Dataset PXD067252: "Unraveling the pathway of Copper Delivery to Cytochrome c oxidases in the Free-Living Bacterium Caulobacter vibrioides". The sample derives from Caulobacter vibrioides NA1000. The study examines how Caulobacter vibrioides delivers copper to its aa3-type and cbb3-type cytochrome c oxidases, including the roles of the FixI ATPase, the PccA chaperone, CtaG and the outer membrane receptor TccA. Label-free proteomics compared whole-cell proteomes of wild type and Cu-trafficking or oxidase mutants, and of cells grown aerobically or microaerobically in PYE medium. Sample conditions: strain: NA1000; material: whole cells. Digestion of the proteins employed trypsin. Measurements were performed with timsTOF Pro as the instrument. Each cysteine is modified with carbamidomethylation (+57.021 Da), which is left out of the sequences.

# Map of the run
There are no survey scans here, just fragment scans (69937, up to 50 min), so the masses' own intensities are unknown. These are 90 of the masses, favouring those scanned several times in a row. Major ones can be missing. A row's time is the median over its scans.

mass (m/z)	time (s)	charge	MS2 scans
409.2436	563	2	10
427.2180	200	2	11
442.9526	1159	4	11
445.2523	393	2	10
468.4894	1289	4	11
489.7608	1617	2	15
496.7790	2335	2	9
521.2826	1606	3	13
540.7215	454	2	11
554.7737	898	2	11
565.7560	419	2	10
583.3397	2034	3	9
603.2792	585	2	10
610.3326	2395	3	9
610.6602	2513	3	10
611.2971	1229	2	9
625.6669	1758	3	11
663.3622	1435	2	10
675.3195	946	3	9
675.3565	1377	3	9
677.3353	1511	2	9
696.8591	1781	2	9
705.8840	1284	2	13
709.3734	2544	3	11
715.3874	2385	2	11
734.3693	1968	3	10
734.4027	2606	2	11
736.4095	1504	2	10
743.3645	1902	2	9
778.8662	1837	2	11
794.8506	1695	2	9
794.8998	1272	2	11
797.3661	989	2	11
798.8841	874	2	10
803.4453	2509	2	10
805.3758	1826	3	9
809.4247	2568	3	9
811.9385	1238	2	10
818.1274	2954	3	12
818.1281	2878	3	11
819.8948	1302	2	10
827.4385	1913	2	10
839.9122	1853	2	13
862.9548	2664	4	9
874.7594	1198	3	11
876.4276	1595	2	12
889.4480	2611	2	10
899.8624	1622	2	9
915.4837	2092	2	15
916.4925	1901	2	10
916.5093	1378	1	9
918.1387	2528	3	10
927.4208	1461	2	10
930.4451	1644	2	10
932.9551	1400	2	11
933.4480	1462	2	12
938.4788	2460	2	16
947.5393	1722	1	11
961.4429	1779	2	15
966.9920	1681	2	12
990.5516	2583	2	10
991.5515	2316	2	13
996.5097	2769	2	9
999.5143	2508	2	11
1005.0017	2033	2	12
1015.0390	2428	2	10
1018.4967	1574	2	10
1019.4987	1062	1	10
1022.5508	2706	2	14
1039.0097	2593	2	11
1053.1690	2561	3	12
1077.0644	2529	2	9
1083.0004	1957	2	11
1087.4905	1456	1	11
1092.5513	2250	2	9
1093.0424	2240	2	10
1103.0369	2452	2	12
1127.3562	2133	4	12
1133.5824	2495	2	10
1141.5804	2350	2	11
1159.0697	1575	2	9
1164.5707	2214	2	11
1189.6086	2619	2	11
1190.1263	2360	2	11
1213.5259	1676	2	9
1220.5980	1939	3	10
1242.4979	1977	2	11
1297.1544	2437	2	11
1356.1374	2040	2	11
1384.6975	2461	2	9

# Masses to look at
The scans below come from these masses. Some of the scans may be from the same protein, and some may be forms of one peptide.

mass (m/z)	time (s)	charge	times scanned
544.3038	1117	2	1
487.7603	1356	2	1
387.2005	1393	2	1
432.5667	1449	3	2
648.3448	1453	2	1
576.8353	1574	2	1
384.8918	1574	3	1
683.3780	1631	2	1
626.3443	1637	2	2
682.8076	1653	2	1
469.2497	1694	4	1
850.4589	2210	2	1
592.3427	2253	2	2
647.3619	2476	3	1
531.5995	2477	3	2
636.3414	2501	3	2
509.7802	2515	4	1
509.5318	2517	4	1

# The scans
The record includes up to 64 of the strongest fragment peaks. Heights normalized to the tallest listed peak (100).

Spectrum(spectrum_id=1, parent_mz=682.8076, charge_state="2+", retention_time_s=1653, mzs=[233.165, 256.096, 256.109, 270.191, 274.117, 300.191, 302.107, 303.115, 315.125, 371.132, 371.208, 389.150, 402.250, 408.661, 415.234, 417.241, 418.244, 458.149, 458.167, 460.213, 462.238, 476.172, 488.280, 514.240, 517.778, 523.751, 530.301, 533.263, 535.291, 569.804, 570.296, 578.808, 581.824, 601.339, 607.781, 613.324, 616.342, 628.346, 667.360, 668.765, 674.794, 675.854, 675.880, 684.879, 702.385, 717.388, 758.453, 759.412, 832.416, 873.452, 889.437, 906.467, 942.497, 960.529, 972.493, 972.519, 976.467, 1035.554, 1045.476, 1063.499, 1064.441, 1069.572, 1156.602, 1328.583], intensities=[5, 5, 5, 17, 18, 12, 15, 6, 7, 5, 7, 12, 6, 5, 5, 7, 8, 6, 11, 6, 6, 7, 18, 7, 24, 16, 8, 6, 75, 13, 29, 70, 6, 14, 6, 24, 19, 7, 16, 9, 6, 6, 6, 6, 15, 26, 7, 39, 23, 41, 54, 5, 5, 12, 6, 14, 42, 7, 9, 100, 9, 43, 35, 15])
Fragment matches:
* 1063.499 = y10+
* 889.437 = y8+
* 976.467 = y9+
* 717.388 = y6+
* 832.416 = y7+
* 616.342 = y5+
* 274.117 = a2+
* 488.280 = y4+
* 389.150 = b3+
* 458.167 = b4-H2O+
* 1045.476 = y10-H2O+
* 476.172 = b4+
* 417.241 = y3+
* 371.132 = b3-H2O+
Peptide call: DWSSGDTQALER [99%]
Source protein: histidine kinase (CCNA_03066, A0A0H3CC97)

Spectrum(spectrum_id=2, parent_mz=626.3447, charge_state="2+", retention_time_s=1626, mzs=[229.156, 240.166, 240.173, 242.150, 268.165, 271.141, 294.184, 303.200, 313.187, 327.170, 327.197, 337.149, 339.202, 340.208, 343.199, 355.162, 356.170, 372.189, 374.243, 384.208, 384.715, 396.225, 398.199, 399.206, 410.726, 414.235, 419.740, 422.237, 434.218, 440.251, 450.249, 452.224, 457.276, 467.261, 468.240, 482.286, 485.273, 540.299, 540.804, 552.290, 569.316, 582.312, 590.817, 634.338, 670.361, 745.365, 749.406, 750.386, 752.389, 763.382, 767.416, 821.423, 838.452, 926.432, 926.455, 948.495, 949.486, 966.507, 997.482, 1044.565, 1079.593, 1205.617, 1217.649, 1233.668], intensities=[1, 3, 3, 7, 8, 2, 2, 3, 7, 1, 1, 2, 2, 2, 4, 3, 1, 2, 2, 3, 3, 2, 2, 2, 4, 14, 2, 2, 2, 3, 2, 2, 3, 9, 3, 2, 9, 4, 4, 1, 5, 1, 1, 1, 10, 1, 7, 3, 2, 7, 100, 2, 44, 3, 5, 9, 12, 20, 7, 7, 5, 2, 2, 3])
Fragment matches:
* 767.416 = y7+
* 838.452 = y8+
* 966.507 = y9+
* 414.235 = b4+
* 949.486 = y9-NH3+
* 670.361 = y6+
* 467.261 = b5-H2O+
* 485.273 = b5+
* 948.495 = y9-H2O+
* 268.165 = b3-H2O+
* 242.150 = LQ internal
* 749.406 = y7-H2O+
* 313.187 = LQA internal
* 569.316 = y5+
* 1079.593 = y10+
* 540.804 = y10++ iso1
* 343.199 = TLQ internal
* 540.299 = y10++
* 410.726 = y8-H2O++
* 457.276 = a5+
* 750.386 = y7-NH3+
* 468.240 = b5-NH3+
* 384.208 = y7++
* 482.286 = y4+
* 396.225 = b4-H2O+
* 752.389 = b8-H2O+
* 821.423 = y8-NH3+
* 398.199 = QAPT internal
* 327.170 = y6-NH3++
* 590.817 = y11++
* 552.290 = y5-NH3+
* 582.312 = y11-NH3++
Peptide call: ATLQAPTSGHIR [99%]
Source protein: ABC transporter ATP-binding protein (CCNA_03681, A0A0H3CDR3)

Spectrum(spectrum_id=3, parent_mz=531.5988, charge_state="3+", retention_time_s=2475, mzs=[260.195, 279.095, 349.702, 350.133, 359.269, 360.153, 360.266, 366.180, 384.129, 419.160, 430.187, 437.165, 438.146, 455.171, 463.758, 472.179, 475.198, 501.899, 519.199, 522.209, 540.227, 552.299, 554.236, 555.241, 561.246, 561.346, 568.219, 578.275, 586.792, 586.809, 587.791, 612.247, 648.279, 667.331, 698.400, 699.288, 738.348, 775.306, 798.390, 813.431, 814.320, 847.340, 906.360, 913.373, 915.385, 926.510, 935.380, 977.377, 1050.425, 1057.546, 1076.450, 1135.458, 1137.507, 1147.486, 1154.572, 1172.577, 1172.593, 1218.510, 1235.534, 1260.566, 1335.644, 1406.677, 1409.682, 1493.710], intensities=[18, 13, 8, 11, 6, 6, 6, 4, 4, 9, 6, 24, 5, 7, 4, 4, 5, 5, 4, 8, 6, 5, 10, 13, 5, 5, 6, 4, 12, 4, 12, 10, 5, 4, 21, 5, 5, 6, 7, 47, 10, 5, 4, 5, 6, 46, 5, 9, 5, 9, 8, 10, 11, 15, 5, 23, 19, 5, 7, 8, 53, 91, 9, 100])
Fragment matches:
* 1493.710 = y13+
* 1406.677 = y12+
* 1335.644 = y11+
* 813.431 = y7+
* 926.510 = y8+
* 437.165 = SAYD internal
* 1172.577 = y10+
* 698.400 = y6+
* 260.195 = y2+
* 279.095 = YD internal
* 586.792 = y10++
* 350.133 = AYD internal
* 1057.546 = y9+
* 349.702 = y6++
* 455.171 = DHMA internal
* 359.269 = y3+
* 561.346 = y5+
* 738.348 = y13-H2O++
* 1154.572 = y10-H2O+
* 578.275 = y10-NH3++
* 463.758 = y8++
Peptide call: VSAYDMLDHMAVLK [99%]
Source protein: ABC transporter ATP-binding protein (CCNA_03681, A0A0H3CDR3)

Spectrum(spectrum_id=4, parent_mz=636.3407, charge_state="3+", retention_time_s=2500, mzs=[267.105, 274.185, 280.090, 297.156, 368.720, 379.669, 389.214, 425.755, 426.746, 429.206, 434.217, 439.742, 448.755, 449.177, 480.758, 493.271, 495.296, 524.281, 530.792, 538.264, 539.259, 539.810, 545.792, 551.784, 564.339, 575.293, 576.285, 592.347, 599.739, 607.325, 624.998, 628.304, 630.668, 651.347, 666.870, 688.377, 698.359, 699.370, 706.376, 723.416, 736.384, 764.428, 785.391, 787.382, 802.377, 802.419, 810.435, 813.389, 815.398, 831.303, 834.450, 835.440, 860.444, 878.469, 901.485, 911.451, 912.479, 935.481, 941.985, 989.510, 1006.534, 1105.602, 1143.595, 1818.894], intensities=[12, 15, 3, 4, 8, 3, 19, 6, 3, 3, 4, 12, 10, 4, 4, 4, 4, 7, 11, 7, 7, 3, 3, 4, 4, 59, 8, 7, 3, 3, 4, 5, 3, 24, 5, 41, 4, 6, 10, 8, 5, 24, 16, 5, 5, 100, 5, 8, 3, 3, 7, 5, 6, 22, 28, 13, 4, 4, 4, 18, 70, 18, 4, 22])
Fragment matches:
* 802.419 = y6+
* 1006.534 = b9+
* 575.293 = y4+
* 688.377 = y5+
* 901.485 = y7+
* 651.347 = b6+
* 764.428 = b7+
* 878.469 = b8+
* 389.214 = y3+
* 1105.602 = b10+
* 989.510 = b9-NH3+
* 785.391 = y6-NH3+
* 274.185 = y2+
* 439.742 = b8++
* 538.264 = b5+
* 666.870 = b12++
* 1143.595 = y9+
* 630.668 = precursor-NH3+++
Peptide call: ATVEHLLNQVNLWDVR [99%]
Source protein: ABC transporter ATP-binding protein (CCNA_03681, A0A0H3CDR3)

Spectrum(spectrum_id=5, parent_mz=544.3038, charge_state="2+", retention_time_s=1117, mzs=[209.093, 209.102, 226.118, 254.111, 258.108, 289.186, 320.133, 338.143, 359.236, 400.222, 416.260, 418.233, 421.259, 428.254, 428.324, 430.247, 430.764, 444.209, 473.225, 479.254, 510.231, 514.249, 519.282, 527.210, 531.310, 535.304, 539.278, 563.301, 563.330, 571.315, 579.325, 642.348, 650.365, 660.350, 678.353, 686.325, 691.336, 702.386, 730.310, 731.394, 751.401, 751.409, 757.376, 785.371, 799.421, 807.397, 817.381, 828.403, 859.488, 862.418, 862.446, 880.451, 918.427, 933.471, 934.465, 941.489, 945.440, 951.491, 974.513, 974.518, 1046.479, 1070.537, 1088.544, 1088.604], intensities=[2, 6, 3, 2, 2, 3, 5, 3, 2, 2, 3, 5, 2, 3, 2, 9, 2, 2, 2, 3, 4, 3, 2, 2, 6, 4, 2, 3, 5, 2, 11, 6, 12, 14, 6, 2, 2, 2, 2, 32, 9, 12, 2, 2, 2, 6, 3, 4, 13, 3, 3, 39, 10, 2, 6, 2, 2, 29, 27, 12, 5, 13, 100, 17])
Fragment matches:
* 731.394 = y7+
* 660.350 = y6+
* 859.488 = y8+
* 974.518 = y9+
* 430.247 = y8++
* 642.348 = y6-H2O+
* 531.310 = y5+
* 418.233 = y4+
* 535.304 = precursor-H2O++
* 289.186 = y3+
* 479.254 = y9-NH3++
* 428.254 = b4+
* 539.278 = b5-H2O+
* 400.222 = y4-H2O+
* 799.421 = b7+
* 444.209 = DKAE internal
* 941.489 = b9+
Peptide call: IDKAELEAAK [99%]
Source protein: ABC transporter ATP-binding protein (CCNA_03681, A0A0H3CDR3)

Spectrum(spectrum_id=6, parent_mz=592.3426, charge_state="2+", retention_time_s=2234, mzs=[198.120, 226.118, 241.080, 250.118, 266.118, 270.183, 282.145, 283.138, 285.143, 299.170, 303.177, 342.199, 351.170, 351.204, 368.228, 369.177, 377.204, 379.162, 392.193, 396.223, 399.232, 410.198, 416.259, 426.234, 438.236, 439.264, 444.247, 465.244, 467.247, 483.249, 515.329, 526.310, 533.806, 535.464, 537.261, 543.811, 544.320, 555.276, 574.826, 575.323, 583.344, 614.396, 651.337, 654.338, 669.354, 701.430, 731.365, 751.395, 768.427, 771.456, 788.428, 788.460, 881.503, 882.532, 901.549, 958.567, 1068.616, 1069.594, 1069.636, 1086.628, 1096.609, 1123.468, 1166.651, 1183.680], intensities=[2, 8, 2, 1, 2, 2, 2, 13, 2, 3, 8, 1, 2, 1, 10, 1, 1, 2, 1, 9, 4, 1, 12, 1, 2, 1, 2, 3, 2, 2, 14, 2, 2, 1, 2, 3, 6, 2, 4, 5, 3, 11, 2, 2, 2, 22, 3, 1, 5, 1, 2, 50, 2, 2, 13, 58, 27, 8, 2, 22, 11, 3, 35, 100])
Fragment matches:
* 1183.680 = precursor+
* 958.567 = y10+
* 788.460 = y8+
* 1068.616 = y11-H2O+
* 701.430 = y7+
* 1086.628 = y11+
* 515.329 = y5+
* 283.138 = b3+
* 901.549 = y9+
* 416.259 = y4+
* 614.396 = y6+
* 368.228 = a4+
* 396.223 = b4+
* 1069.594 = y11-NH3+
* 303.177 = y3+
* 226.118 = b2+
* 768.427 = b8+
* 399.232 = y4-NH3+
* 465.244 = b5-H2O+
* 299.170 = QGL internal
* 583.344 = precursor-H2O++
* 543.811 = y11++
* 198.120 = a2+
* 483.249 = b5+
* 669.354 = b7+
* 881.503 = b9+
* 651.337 = b7-H2O+
* 270.183 = VLG internal
* 751.395 = b8-NH3+
Peptide call: PQGLSSVVLGAR [99%]
Source protein: aldehyde dehydrogenase (NAD(+)) (CCNA_01274, A0A0H3C7Q9)

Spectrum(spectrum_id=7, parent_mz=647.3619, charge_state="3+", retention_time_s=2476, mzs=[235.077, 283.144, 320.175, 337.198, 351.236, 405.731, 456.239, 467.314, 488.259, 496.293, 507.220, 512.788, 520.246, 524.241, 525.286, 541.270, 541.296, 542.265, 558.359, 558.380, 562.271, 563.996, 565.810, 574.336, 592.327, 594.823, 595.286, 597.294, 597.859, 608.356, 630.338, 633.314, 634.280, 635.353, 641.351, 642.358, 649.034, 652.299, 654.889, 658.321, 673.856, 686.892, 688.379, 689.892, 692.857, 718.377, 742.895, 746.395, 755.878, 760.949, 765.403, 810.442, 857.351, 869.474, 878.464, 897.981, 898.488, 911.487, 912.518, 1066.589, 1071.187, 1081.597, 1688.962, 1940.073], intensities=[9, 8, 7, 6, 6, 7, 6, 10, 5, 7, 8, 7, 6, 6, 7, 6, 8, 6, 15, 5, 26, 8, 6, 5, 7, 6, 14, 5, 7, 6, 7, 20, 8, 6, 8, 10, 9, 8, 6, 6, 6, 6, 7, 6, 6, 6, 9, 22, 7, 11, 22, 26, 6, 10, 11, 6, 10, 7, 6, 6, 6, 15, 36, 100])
Fragment matches:
* 1940.073 = precursor+
* 1688.962 = y17+
* 810.442 = y7+
* 562.271 = b6+
* 746.395 = b8+
* 633.314 = b7+
* 1081.597 = y10+
* 558.359 = y5+
* 760.949 = y15++
* 898.488 = b10-H2O+
* 541.296 = y10++
* 641.351 = precursor-H2O+++
* 911.487 = y8+
* 405.731 = y7++
* 755.878 = b15++
* 512.788 = y9++
* 565.810 = b12++
* 337.198 = y6++
Peptide call: HNPAAAALLGLTHDQLLGK [99%]
Source protein: histidine kinase (CCNA_03066, A0A0H3CC97)

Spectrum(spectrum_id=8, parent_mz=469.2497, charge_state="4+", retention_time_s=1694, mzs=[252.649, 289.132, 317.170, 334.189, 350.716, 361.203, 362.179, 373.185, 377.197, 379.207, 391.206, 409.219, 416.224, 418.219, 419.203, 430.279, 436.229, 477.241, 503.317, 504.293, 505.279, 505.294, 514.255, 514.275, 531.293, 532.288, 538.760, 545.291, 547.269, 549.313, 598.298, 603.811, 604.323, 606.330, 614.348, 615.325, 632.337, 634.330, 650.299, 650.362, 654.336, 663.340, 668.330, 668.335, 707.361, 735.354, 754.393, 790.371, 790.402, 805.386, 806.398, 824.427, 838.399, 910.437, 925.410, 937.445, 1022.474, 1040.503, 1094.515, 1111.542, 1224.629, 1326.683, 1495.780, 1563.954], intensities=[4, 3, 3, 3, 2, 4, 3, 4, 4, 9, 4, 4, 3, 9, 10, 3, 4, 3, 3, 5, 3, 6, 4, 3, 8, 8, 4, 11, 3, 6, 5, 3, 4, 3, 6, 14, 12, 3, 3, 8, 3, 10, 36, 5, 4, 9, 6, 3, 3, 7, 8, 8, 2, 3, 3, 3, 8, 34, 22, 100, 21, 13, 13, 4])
Fragment matches:
* 1111.542 = y10+
* 668.330 = y6+
* 1040.503 = y9+
* 1094.515 = y10-NH3+
* 1224.629 = y11+
* 1495.780 = y14+
* 663.340 = y12++
* 419.203 = b4-NH3+
* 379.207 = b3+
* 418.219 = b4-H2O+
* 824.427 = y7+
* 532.288 = b5-NH3+
* 650.362 = b6+
* 549.313 = b5+
* 377.197 = y3+
* 409.219 = HGLT internal
* 373.185 = SER internal
* 436.229 = b4+
* 514.255 = y4+
* 547.269 = y10-H2O++
* 654.336 = y12-H2O++
* 289.132 = y2-NH3+
* 477.241 = y8++
* 317.170 = b6-NH3++
* 362.179 = b3-NH3+
* 603.811 = y11-H2O++
Peptide call: QLHGLTIASERPGHAMR [99%]
Source protein: aldehyde dehydrogenase (NAD(+)) (CCNA_01274, A0A0H3C7Q9)

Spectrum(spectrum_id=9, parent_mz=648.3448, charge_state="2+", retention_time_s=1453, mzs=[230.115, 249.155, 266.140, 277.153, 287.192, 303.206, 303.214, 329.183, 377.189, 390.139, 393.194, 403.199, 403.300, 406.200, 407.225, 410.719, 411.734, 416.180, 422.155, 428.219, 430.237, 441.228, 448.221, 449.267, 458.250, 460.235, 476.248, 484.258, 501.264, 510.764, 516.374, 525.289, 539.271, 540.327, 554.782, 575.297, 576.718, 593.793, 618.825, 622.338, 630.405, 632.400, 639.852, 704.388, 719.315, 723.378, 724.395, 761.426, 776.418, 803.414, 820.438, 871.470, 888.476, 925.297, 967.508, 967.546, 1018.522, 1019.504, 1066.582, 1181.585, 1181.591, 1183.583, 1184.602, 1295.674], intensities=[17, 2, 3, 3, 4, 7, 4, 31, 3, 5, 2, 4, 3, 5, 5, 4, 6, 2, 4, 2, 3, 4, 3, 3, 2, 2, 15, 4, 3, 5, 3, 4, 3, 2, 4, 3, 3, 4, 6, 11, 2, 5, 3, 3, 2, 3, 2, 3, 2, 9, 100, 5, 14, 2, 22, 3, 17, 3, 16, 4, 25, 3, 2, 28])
Fragment matches:
* 820.438 = y8+
* 329.183 = b3+
* 1295.674 = precursor+
* 967.508 = y9+
* 230.115 = b2+
* 1066.582 = y10+
* 476.248 = b4+
* 622.338 = y6+
* 803.414 = y8-NH3+
* 484.258 = y9++
* 410.719 = y8++
* 525.289 = y5+
* 377.189 = PAAH internal
* 723.378 = y7+
Peptide call: TQVFPTPAAHAR [99%]
Source protein: aldehyde dehydrogenase (NAD(+)) (CCNA_01274, A0A0H3C7Q9)

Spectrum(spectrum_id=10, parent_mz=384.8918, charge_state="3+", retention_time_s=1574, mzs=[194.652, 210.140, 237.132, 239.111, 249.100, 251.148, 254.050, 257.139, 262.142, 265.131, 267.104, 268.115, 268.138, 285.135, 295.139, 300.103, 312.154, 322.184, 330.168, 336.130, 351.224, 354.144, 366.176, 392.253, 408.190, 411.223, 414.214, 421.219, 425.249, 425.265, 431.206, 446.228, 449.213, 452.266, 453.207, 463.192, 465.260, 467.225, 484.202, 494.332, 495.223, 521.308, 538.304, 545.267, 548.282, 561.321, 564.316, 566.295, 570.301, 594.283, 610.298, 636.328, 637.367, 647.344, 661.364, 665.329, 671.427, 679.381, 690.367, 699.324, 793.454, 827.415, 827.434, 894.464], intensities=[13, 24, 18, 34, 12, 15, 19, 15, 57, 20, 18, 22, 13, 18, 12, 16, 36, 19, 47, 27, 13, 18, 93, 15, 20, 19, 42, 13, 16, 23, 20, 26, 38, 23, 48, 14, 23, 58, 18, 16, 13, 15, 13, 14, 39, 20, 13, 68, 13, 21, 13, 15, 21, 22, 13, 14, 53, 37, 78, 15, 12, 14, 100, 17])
Fragment matches:
* 827.434 = y7+
* 366.176 = VHE internal
* 690.367 = y6+
* 467.225 = HESL internal
* 262.142 = y2+
* 330.168 = ESL internal
* 414.214 = y7++
* 679.381 = b6+
* 312.154 = ESL-H2O internal
* 336.130 = HES-H2O internal
* 561.321 = y5+
* 354.144 = HES internal
* 661.364 = b6-H2O+
Peptide call: LIVHESLVDK [99%]
Source protein: aldehyde dehydrogenase (NAD(+)) (CCNA_01274, A0A0H3C7Q9)

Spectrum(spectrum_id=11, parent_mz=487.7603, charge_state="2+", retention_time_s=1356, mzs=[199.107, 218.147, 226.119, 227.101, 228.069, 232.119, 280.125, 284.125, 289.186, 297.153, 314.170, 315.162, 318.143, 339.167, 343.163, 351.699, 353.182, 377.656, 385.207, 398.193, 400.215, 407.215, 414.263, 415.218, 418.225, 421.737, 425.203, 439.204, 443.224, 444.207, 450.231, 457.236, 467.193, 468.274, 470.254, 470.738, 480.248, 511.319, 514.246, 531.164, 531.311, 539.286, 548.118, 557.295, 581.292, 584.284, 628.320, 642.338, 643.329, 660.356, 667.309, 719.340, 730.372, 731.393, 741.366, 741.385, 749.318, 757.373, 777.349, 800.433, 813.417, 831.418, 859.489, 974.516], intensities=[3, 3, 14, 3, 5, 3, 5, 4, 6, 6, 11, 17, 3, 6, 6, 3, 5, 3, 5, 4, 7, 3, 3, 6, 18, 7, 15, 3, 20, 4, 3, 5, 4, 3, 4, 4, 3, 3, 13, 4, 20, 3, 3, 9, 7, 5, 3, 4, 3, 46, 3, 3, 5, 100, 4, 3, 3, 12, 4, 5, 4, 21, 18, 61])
Relative to scan 5, the neutral mass is about 113.09 Da lighter. Shared peaks include that scan's y3+, y4+, y5+, y6+, y7+ and y8+. Shifted by that mass: that scan's b4+ to 315.162 (b3+ here).
Fragment matches:
* 731.393 = y7+
* 974.516 = precursor+
* 660.356 = y6+
* 531.311 = y5+
* 418.225 = y4+
* 859.489 = y8+
* 315.162 = b3+
* 226.119 = b2-H2O+
* 757.373 = b7+
* 314.170 = AEL internal
* 557.295 = b5+
* 400.215 = y4-H2O+
* 421.737 = y8-NH3++
* 289.186 = y3+
* 297.153 = b3-H2O+
* 385.207 = LEAA internal
* 444.207 = b4+
* 642.338 = y6-H2O+
* 539.286 = b5-H2O+
* 643.329 = y6-NH3+
* 227.101 = b2-NH3+
* 218.147 = y2+
Peptide call: DKAELEAAK [99%]
Source protein: ABC transporter ATP-binding protein (CCNA_03681, A0A0H3CDR3)

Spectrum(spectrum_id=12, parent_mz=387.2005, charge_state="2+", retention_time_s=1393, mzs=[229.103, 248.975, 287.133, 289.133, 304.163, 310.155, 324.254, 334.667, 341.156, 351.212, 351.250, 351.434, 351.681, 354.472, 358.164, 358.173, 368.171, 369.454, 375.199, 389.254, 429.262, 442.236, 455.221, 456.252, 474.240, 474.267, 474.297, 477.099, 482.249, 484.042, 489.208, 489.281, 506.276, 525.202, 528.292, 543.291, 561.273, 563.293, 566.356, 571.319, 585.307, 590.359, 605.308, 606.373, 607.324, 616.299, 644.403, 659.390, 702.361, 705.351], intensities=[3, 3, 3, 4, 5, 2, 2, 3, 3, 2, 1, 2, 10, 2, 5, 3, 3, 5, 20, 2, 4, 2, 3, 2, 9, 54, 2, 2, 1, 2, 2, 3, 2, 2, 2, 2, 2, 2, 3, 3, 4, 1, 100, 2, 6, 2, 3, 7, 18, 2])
Fragment matches:
* 605.308 = y5+
* 474.267 = y4+
* 375.199 = y3+
* 702.361 = y6+
* 351.681 = y6++
* 304.163 = y2+
* 358.173 = y3-NH3+
* 287.133 = y2-NH3+
* 456.252 = y4-H2O+
Peptide call: APMVAER [99%]
Source protein: aldehyde dehydrogenase (NAD(+)) (CCNA_01274, A0A0H3C7Q9)

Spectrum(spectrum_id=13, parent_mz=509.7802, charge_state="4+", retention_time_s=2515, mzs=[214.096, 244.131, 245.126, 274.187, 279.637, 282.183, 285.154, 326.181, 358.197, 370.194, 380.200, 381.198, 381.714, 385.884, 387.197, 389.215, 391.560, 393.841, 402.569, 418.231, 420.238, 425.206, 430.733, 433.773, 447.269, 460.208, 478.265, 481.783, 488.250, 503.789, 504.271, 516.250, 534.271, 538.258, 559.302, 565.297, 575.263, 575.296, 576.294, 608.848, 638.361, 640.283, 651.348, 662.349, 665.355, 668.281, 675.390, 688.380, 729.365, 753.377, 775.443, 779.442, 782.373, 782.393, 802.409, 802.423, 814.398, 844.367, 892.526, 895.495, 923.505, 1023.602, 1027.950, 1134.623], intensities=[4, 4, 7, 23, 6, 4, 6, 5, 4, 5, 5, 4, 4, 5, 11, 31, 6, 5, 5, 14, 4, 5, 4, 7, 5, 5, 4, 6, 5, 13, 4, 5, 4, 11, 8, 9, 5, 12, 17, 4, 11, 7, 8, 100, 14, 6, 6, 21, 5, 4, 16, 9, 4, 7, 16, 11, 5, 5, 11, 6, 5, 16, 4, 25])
Fragment matches:
* 389.215 = y3+
* 1134.623 = b10+
* 274.187 = y2+
* 688.380 = y5+
* 576.294 = y4+ iso1
* 503.789 = b9++
* 575.296 = y4+
* 802.423 = y6+
* 892.526 = b8+
* 779.442 = b7+
* 559.302 = b10-NH3++
* 279.637 = y4-NH3++
* 381.714 = b7-NH3++
Peptide call: KATVEHLLNQVNLWDVR selected as M+1 [80%]; alternatively KATVEHLLNQ[+0.9840]VNLWDVR [5%]
The extra dalton could be deamidation or an isotope peak.
Source protein: ABC transporter ATP-binding protein (CCNA_03681, A0A0H3CDR3)

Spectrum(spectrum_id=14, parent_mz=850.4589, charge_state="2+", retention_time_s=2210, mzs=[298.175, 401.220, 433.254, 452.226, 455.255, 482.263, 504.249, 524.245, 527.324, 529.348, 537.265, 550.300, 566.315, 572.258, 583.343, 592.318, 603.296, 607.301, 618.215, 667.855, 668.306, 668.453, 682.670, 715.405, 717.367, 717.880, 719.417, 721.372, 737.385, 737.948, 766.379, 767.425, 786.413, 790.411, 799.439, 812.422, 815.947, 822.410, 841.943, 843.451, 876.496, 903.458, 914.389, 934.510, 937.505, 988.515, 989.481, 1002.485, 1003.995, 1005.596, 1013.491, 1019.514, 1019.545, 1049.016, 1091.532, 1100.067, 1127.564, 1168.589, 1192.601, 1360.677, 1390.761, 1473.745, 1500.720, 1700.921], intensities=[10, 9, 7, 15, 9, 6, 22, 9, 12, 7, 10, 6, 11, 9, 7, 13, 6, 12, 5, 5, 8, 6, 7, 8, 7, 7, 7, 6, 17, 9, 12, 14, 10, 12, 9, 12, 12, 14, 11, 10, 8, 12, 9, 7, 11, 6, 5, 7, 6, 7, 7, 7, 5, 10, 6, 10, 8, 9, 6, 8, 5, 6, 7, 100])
Fragment matches:
* 504.249 = y5+
* 737.385 = y13++
* 452.226 = y8++
* 903.458 = y8+
* 607.301 = y11-H2O++
* 766.379 = y7+
* 566.315 = b5-NH3+
* 841.943 = precursor-NH3++
* 1360.677 = y12+
* 583.343 = b5+
* 1473.745 = y13+
Peptide call: LIIENLTHVYGNGTR [90%]
Source protein: ABC transporter ATP-binding protein (CCNA_03681, A0A0H3CDR3)

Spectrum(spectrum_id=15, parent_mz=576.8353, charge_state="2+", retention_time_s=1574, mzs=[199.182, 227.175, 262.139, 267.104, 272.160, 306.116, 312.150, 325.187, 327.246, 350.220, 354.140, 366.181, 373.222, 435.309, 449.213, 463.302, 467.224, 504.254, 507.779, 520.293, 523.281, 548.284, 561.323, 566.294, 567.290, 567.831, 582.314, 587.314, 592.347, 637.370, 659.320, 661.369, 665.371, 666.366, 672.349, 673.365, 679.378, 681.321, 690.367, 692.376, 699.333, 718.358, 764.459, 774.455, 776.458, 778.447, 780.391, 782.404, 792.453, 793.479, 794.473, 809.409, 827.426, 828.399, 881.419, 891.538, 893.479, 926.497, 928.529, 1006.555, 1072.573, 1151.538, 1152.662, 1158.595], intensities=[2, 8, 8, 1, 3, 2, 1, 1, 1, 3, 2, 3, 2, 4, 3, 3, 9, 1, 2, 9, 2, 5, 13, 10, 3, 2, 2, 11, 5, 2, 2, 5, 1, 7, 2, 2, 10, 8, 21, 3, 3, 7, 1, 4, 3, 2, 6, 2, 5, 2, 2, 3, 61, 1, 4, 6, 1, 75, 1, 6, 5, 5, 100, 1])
Same neutral mass as scan 10, at another charge and at about the same time. The peaks in common include scan 10's b6+, y2+, y5+, y6+ and y7+.
Fragment matches:
* 1152.662 = precursor+
* 926.497 = y8+
* 827.426 = y7+
* 690.367 = y6+
* 561.323 = y5+
* 679.378 = b6+
* 520.293 = y9++
* 467.224 = HESL internal
* 227.175 = b2+
* 262.139 = y2+
* 891.538 = b8+
* 1006.555 = b9+
* 661.369 = b6-H2O+
* 792.453 = b7+
* 592.347 = b5+
* 435.309 = a4+
* 774.455 = b7-H2O+
* 463.302 = b4+
* 272.160 = y5-H2O++
* 350.220 = IVH internal
* 809.409 = y7-H2O+
* 354.140 = HES internal
* 672.349 = y6-H2O+
* 199.182 = a2+
* 567.831 = precursor-H2O++
Peptide call: LIVHESLVDK [99%]
Source protein: aldehyde dehydrogenase (NAD(+)) (CCNA_01274, A0A0H3C7Q9)

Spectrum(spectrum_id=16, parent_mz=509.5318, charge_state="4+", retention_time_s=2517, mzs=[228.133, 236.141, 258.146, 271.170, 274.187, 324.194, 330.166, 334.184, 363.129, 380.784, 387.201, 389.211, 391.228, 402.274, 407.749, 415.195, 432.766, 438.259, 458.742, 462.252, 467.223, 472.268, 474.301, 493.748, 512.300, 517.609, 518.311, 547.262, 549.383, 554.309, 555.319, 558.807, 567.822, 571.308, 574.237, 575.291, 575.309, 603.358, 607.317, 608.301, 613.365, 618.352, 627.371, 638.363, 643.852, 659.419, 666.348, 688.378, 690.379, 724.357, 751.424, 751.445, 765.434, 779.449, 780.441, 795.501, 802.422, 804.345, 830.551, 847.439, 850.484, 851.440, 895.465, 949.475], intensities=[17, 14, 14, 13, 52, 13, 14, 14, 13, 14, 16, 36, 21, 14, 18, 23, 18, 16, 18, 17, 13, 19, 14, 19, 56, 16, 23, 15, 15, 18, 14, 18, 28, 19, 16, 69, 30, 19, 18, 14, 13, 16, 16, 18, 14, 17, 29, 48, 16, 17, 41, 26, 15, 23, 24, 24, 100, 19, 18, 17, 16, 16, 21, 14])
Compared with scan 4, the neutral mass is about 128.10 Da heavier. The peaks in common include that scan's y2+, y3+, y4+, y5+ and y6+. Shifted by that mass: that scan's b5+ to 666.348 (b6+ here), b6+ to 779.449 (b7+ here).
Fragment matches:
* 802.422 = y6+
* 575.291 = y4+
* 274.187 = y2+
* 688.378 = y5+
* 389.211 = y3+
* 666.348 = b6+
* 567.822 = b10++
* 751.445 = a7+
* 779.449 = b7+
* 415.195 = LWD internal
* 638.363 = a6+
* 558.807 = b10-H2O++
* 438.259 = b8-NH3++
* 330.166 = TVE internal
* 467.223 = TVEH internal
Peptide call: KATVEHLLNQVNLWDVR [99%]
Source protein: ABC transporter ATP-binding protein (CCNA_03681, A0A0H3CDR3)

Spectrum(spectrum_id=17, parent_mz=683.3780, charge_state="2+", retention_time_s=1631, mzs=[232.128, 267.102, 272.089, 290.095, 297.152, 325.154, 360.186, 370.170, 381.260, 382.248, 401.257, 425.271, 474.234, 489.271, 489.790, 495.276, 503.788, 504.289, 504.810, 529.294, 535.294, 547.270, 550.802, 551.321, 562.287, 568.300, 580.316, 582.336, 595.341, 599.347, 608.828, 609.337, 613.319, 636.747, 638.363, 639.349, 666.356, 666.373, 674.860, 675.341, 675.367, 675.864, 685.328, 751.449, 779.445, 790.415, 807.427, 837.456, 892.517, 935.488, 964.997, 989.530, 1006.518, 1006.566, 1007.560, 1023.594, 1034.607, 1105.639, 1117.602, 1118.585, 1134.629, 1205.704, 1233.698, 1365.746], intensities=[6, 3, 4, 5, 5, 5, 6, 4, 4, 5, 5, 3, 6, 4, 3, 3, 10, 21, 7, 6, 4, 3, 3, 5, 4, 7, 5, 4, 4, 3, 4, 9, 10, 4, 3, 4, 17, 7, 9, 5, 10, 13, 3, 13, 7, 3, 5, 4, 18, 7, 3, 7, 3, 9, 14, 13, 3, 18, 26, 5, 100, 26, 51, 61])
Fragment matches:
* 1134.629 = b10+
* 1365.746 = precursor+
* 1233.698 = b11+
* 1205.704 = a11+
* 1117.602 = b10-NH3+
* 892.517 = b8+
* 666.356 = b6+
* 675.864 = precursor-NH3++ iso2
* 751.449 = a7+
* 675.367 = precursor-NH3++ iso1
* 503.788 = b9++
* 674.860 = precursor-NH3++
* 1006.566 = b9+
* 779.445 = b7+
* 989.530 = b9-NH3+
* 232.128 = y2+
* 529.294 = b5+
* 360.186 = y3+
* 474.234 = y4+
* 382.248 = b4-H2O+
* 837.456 = y7+
* 608.828 = b11-NH3++
* 638.363 = a6+
* 495.276 = b9-NH3++
Peptide call: KATVEHLLNQVN [99%]
Source protein: ABC transporter ATP-binding protein (CCNA_03681, A0A0H3CDR3)

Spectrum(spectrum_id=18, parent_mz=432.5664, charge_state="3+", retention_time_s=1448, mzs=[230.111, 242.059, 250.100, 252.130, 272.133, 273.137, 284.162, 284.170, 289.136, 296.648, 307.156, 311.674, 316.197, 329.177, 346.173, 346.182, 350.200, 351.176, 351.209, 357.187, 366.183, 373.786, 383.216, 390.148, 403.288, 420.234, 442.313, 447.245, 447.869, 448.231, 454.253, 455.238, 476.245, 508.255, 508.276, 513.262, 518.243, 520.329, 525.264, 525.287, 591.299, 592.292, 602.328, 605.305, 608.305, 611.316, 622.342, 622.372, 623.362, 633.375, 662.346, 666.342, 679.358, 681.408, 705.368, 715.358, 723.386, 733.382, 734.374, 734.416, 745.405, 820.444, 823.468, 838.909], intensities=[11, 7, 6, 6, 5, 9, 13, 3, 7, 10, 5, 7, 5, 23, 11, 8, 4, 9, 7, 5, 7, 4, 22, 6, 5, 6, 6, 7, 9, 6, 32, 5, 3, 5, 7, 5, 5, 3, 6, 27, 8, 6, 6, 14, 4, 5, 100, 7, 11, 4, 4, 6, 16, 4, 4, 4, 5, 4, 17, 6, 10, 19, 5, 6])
The same neutral mass as scan 9, in a different charge state and at about the same time. The peaks in common include that scan's b2+, b3+, b4+, y5+, y6+, y7+ and y8+.
Fragment matches:
* 622.342 = y6+
* 454.253 = y4+
* 525.287 = y5+
* 329.177 = b3+
* 383.216 = y3+
* 820.444 = y8+
* 605.305 = y6-NH3+
* 230.111 = b2+
* 346.173 = FPT internal
* 351.176 = AAHA internal
* 366.183 = y3-NH3+
* 311.674 = y6++
* 448.231 = PAAHA internal
* 723.386 = y7+
* 508.255 = y5-NH3+
* 705.368 = y7-H2O+
* 476.245 = b4+
Peptide call: TQVFPTPAAHAR [99%]
Source protein: aldehyde dehydrogenase (NAD(+)) (CCNA_01274, A0A0H3C7Q9)

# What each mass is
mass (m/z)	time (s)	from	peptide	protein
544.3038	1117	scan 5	IDKAELEAAK	ABC transporter ATP-binding protein (A0A0H3CDR3)
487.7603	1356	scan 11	DKAELEAAK	ABC transporter ATP-binding protein (A0A0H3CDR3)
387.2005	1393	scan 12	APMVAER	aldehyde dehydrogenase (NAD(+)) (A0A0H3C7Q9)
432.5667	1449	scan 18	TQVFPTPAAHAR	aldehyde dehydrogenase (NAD(+)) (A0A0H3C7Q9)
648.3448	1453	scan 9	TQVFPTPAAHAR	aldehyde dehydrogenase (NAD(+)) (A0A0H3C7Q9)
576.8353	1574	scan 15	LIVHESLVDK	aldehyde dehydrogenase (NAD(+)) (A0A0H3C7Q9)
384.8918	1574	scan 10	LIVHESLVDK	aldehyde dehydrogenase (NAD(+)) (A0A0H3C7Q9)
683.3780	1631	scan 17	KATVEHLLNQVN	ABC transporter ATP-binding protein (A0A0H3CDR3)
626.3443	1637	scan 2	ATLQAPTSGHIR	ABC transporter ATP-binding protein (A0A0H3CDR3)
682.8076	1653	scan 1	DWSSGDTQALER	histidine kinase (A0A0H3CC97)
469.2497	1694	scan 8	QLHGLTIASERPGHAMR	aldehyde dehydrogenase (NAD(+)) (A0A0H3C7Q9)
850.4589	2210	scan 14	LIIENLTHVYGNGTR	ABC transporter ATP-binding protein (A0A0H3CDR3)
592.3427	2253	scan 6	PQGLSSVVLGAR	aldehyde dehydrogenase (NAD(+)) (A0A0H3C7Q9)
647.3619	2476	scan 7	HNPAAAALLGLTHDQLLGK	histidine kinase (A0A0H3CC97)
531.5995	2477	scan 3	VSAYDMLDHMAVLK	ABC transporter ATP-binding protein (A0A0H3CDR3)
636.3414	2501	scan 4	ATVEHLLNQVNLWDVR	ABC transporter ATP-binding protein (A0A0H3CDR3)
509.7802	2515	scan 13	KATVEHLLNQVNLWDVR selected as M+1 (uncertain)	ABC transporter ATP-binding protein (A0A0H3CDR3)
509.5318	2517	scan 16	KATVEHLLNQVNLWDVR	ABC transporter ATP-binding protein (A0A0H3CDR3)

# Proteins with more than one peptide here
- Scans 1 and 7: 2 peptides of histidine kinase (CCNA_03066, A0A0H3CC97). These scans cover residues 137-148 and 206-224 of its 696 residues.
- Scans 2, 3, 4, 5, 11, 13, 14, 16 and 17: 8 peptides of ABC transporter ATP-binding protein (CCNA_03681, A0A0H3CDR3). These scans cover residues 2-16, 48-59, 89-102, 111-127 and 232-241 of its 294 residues.
- Scans 6, 8, 9, 10, 12, 15 and 18: 5 peptides of aldehyde dehydrogenase (NAD(+)) (CCNA_01274, A0A0H3C7Q9). These scans cover residues 2-13, 127-143, 209-220, 248-254 and 301-310 of its 507 residues.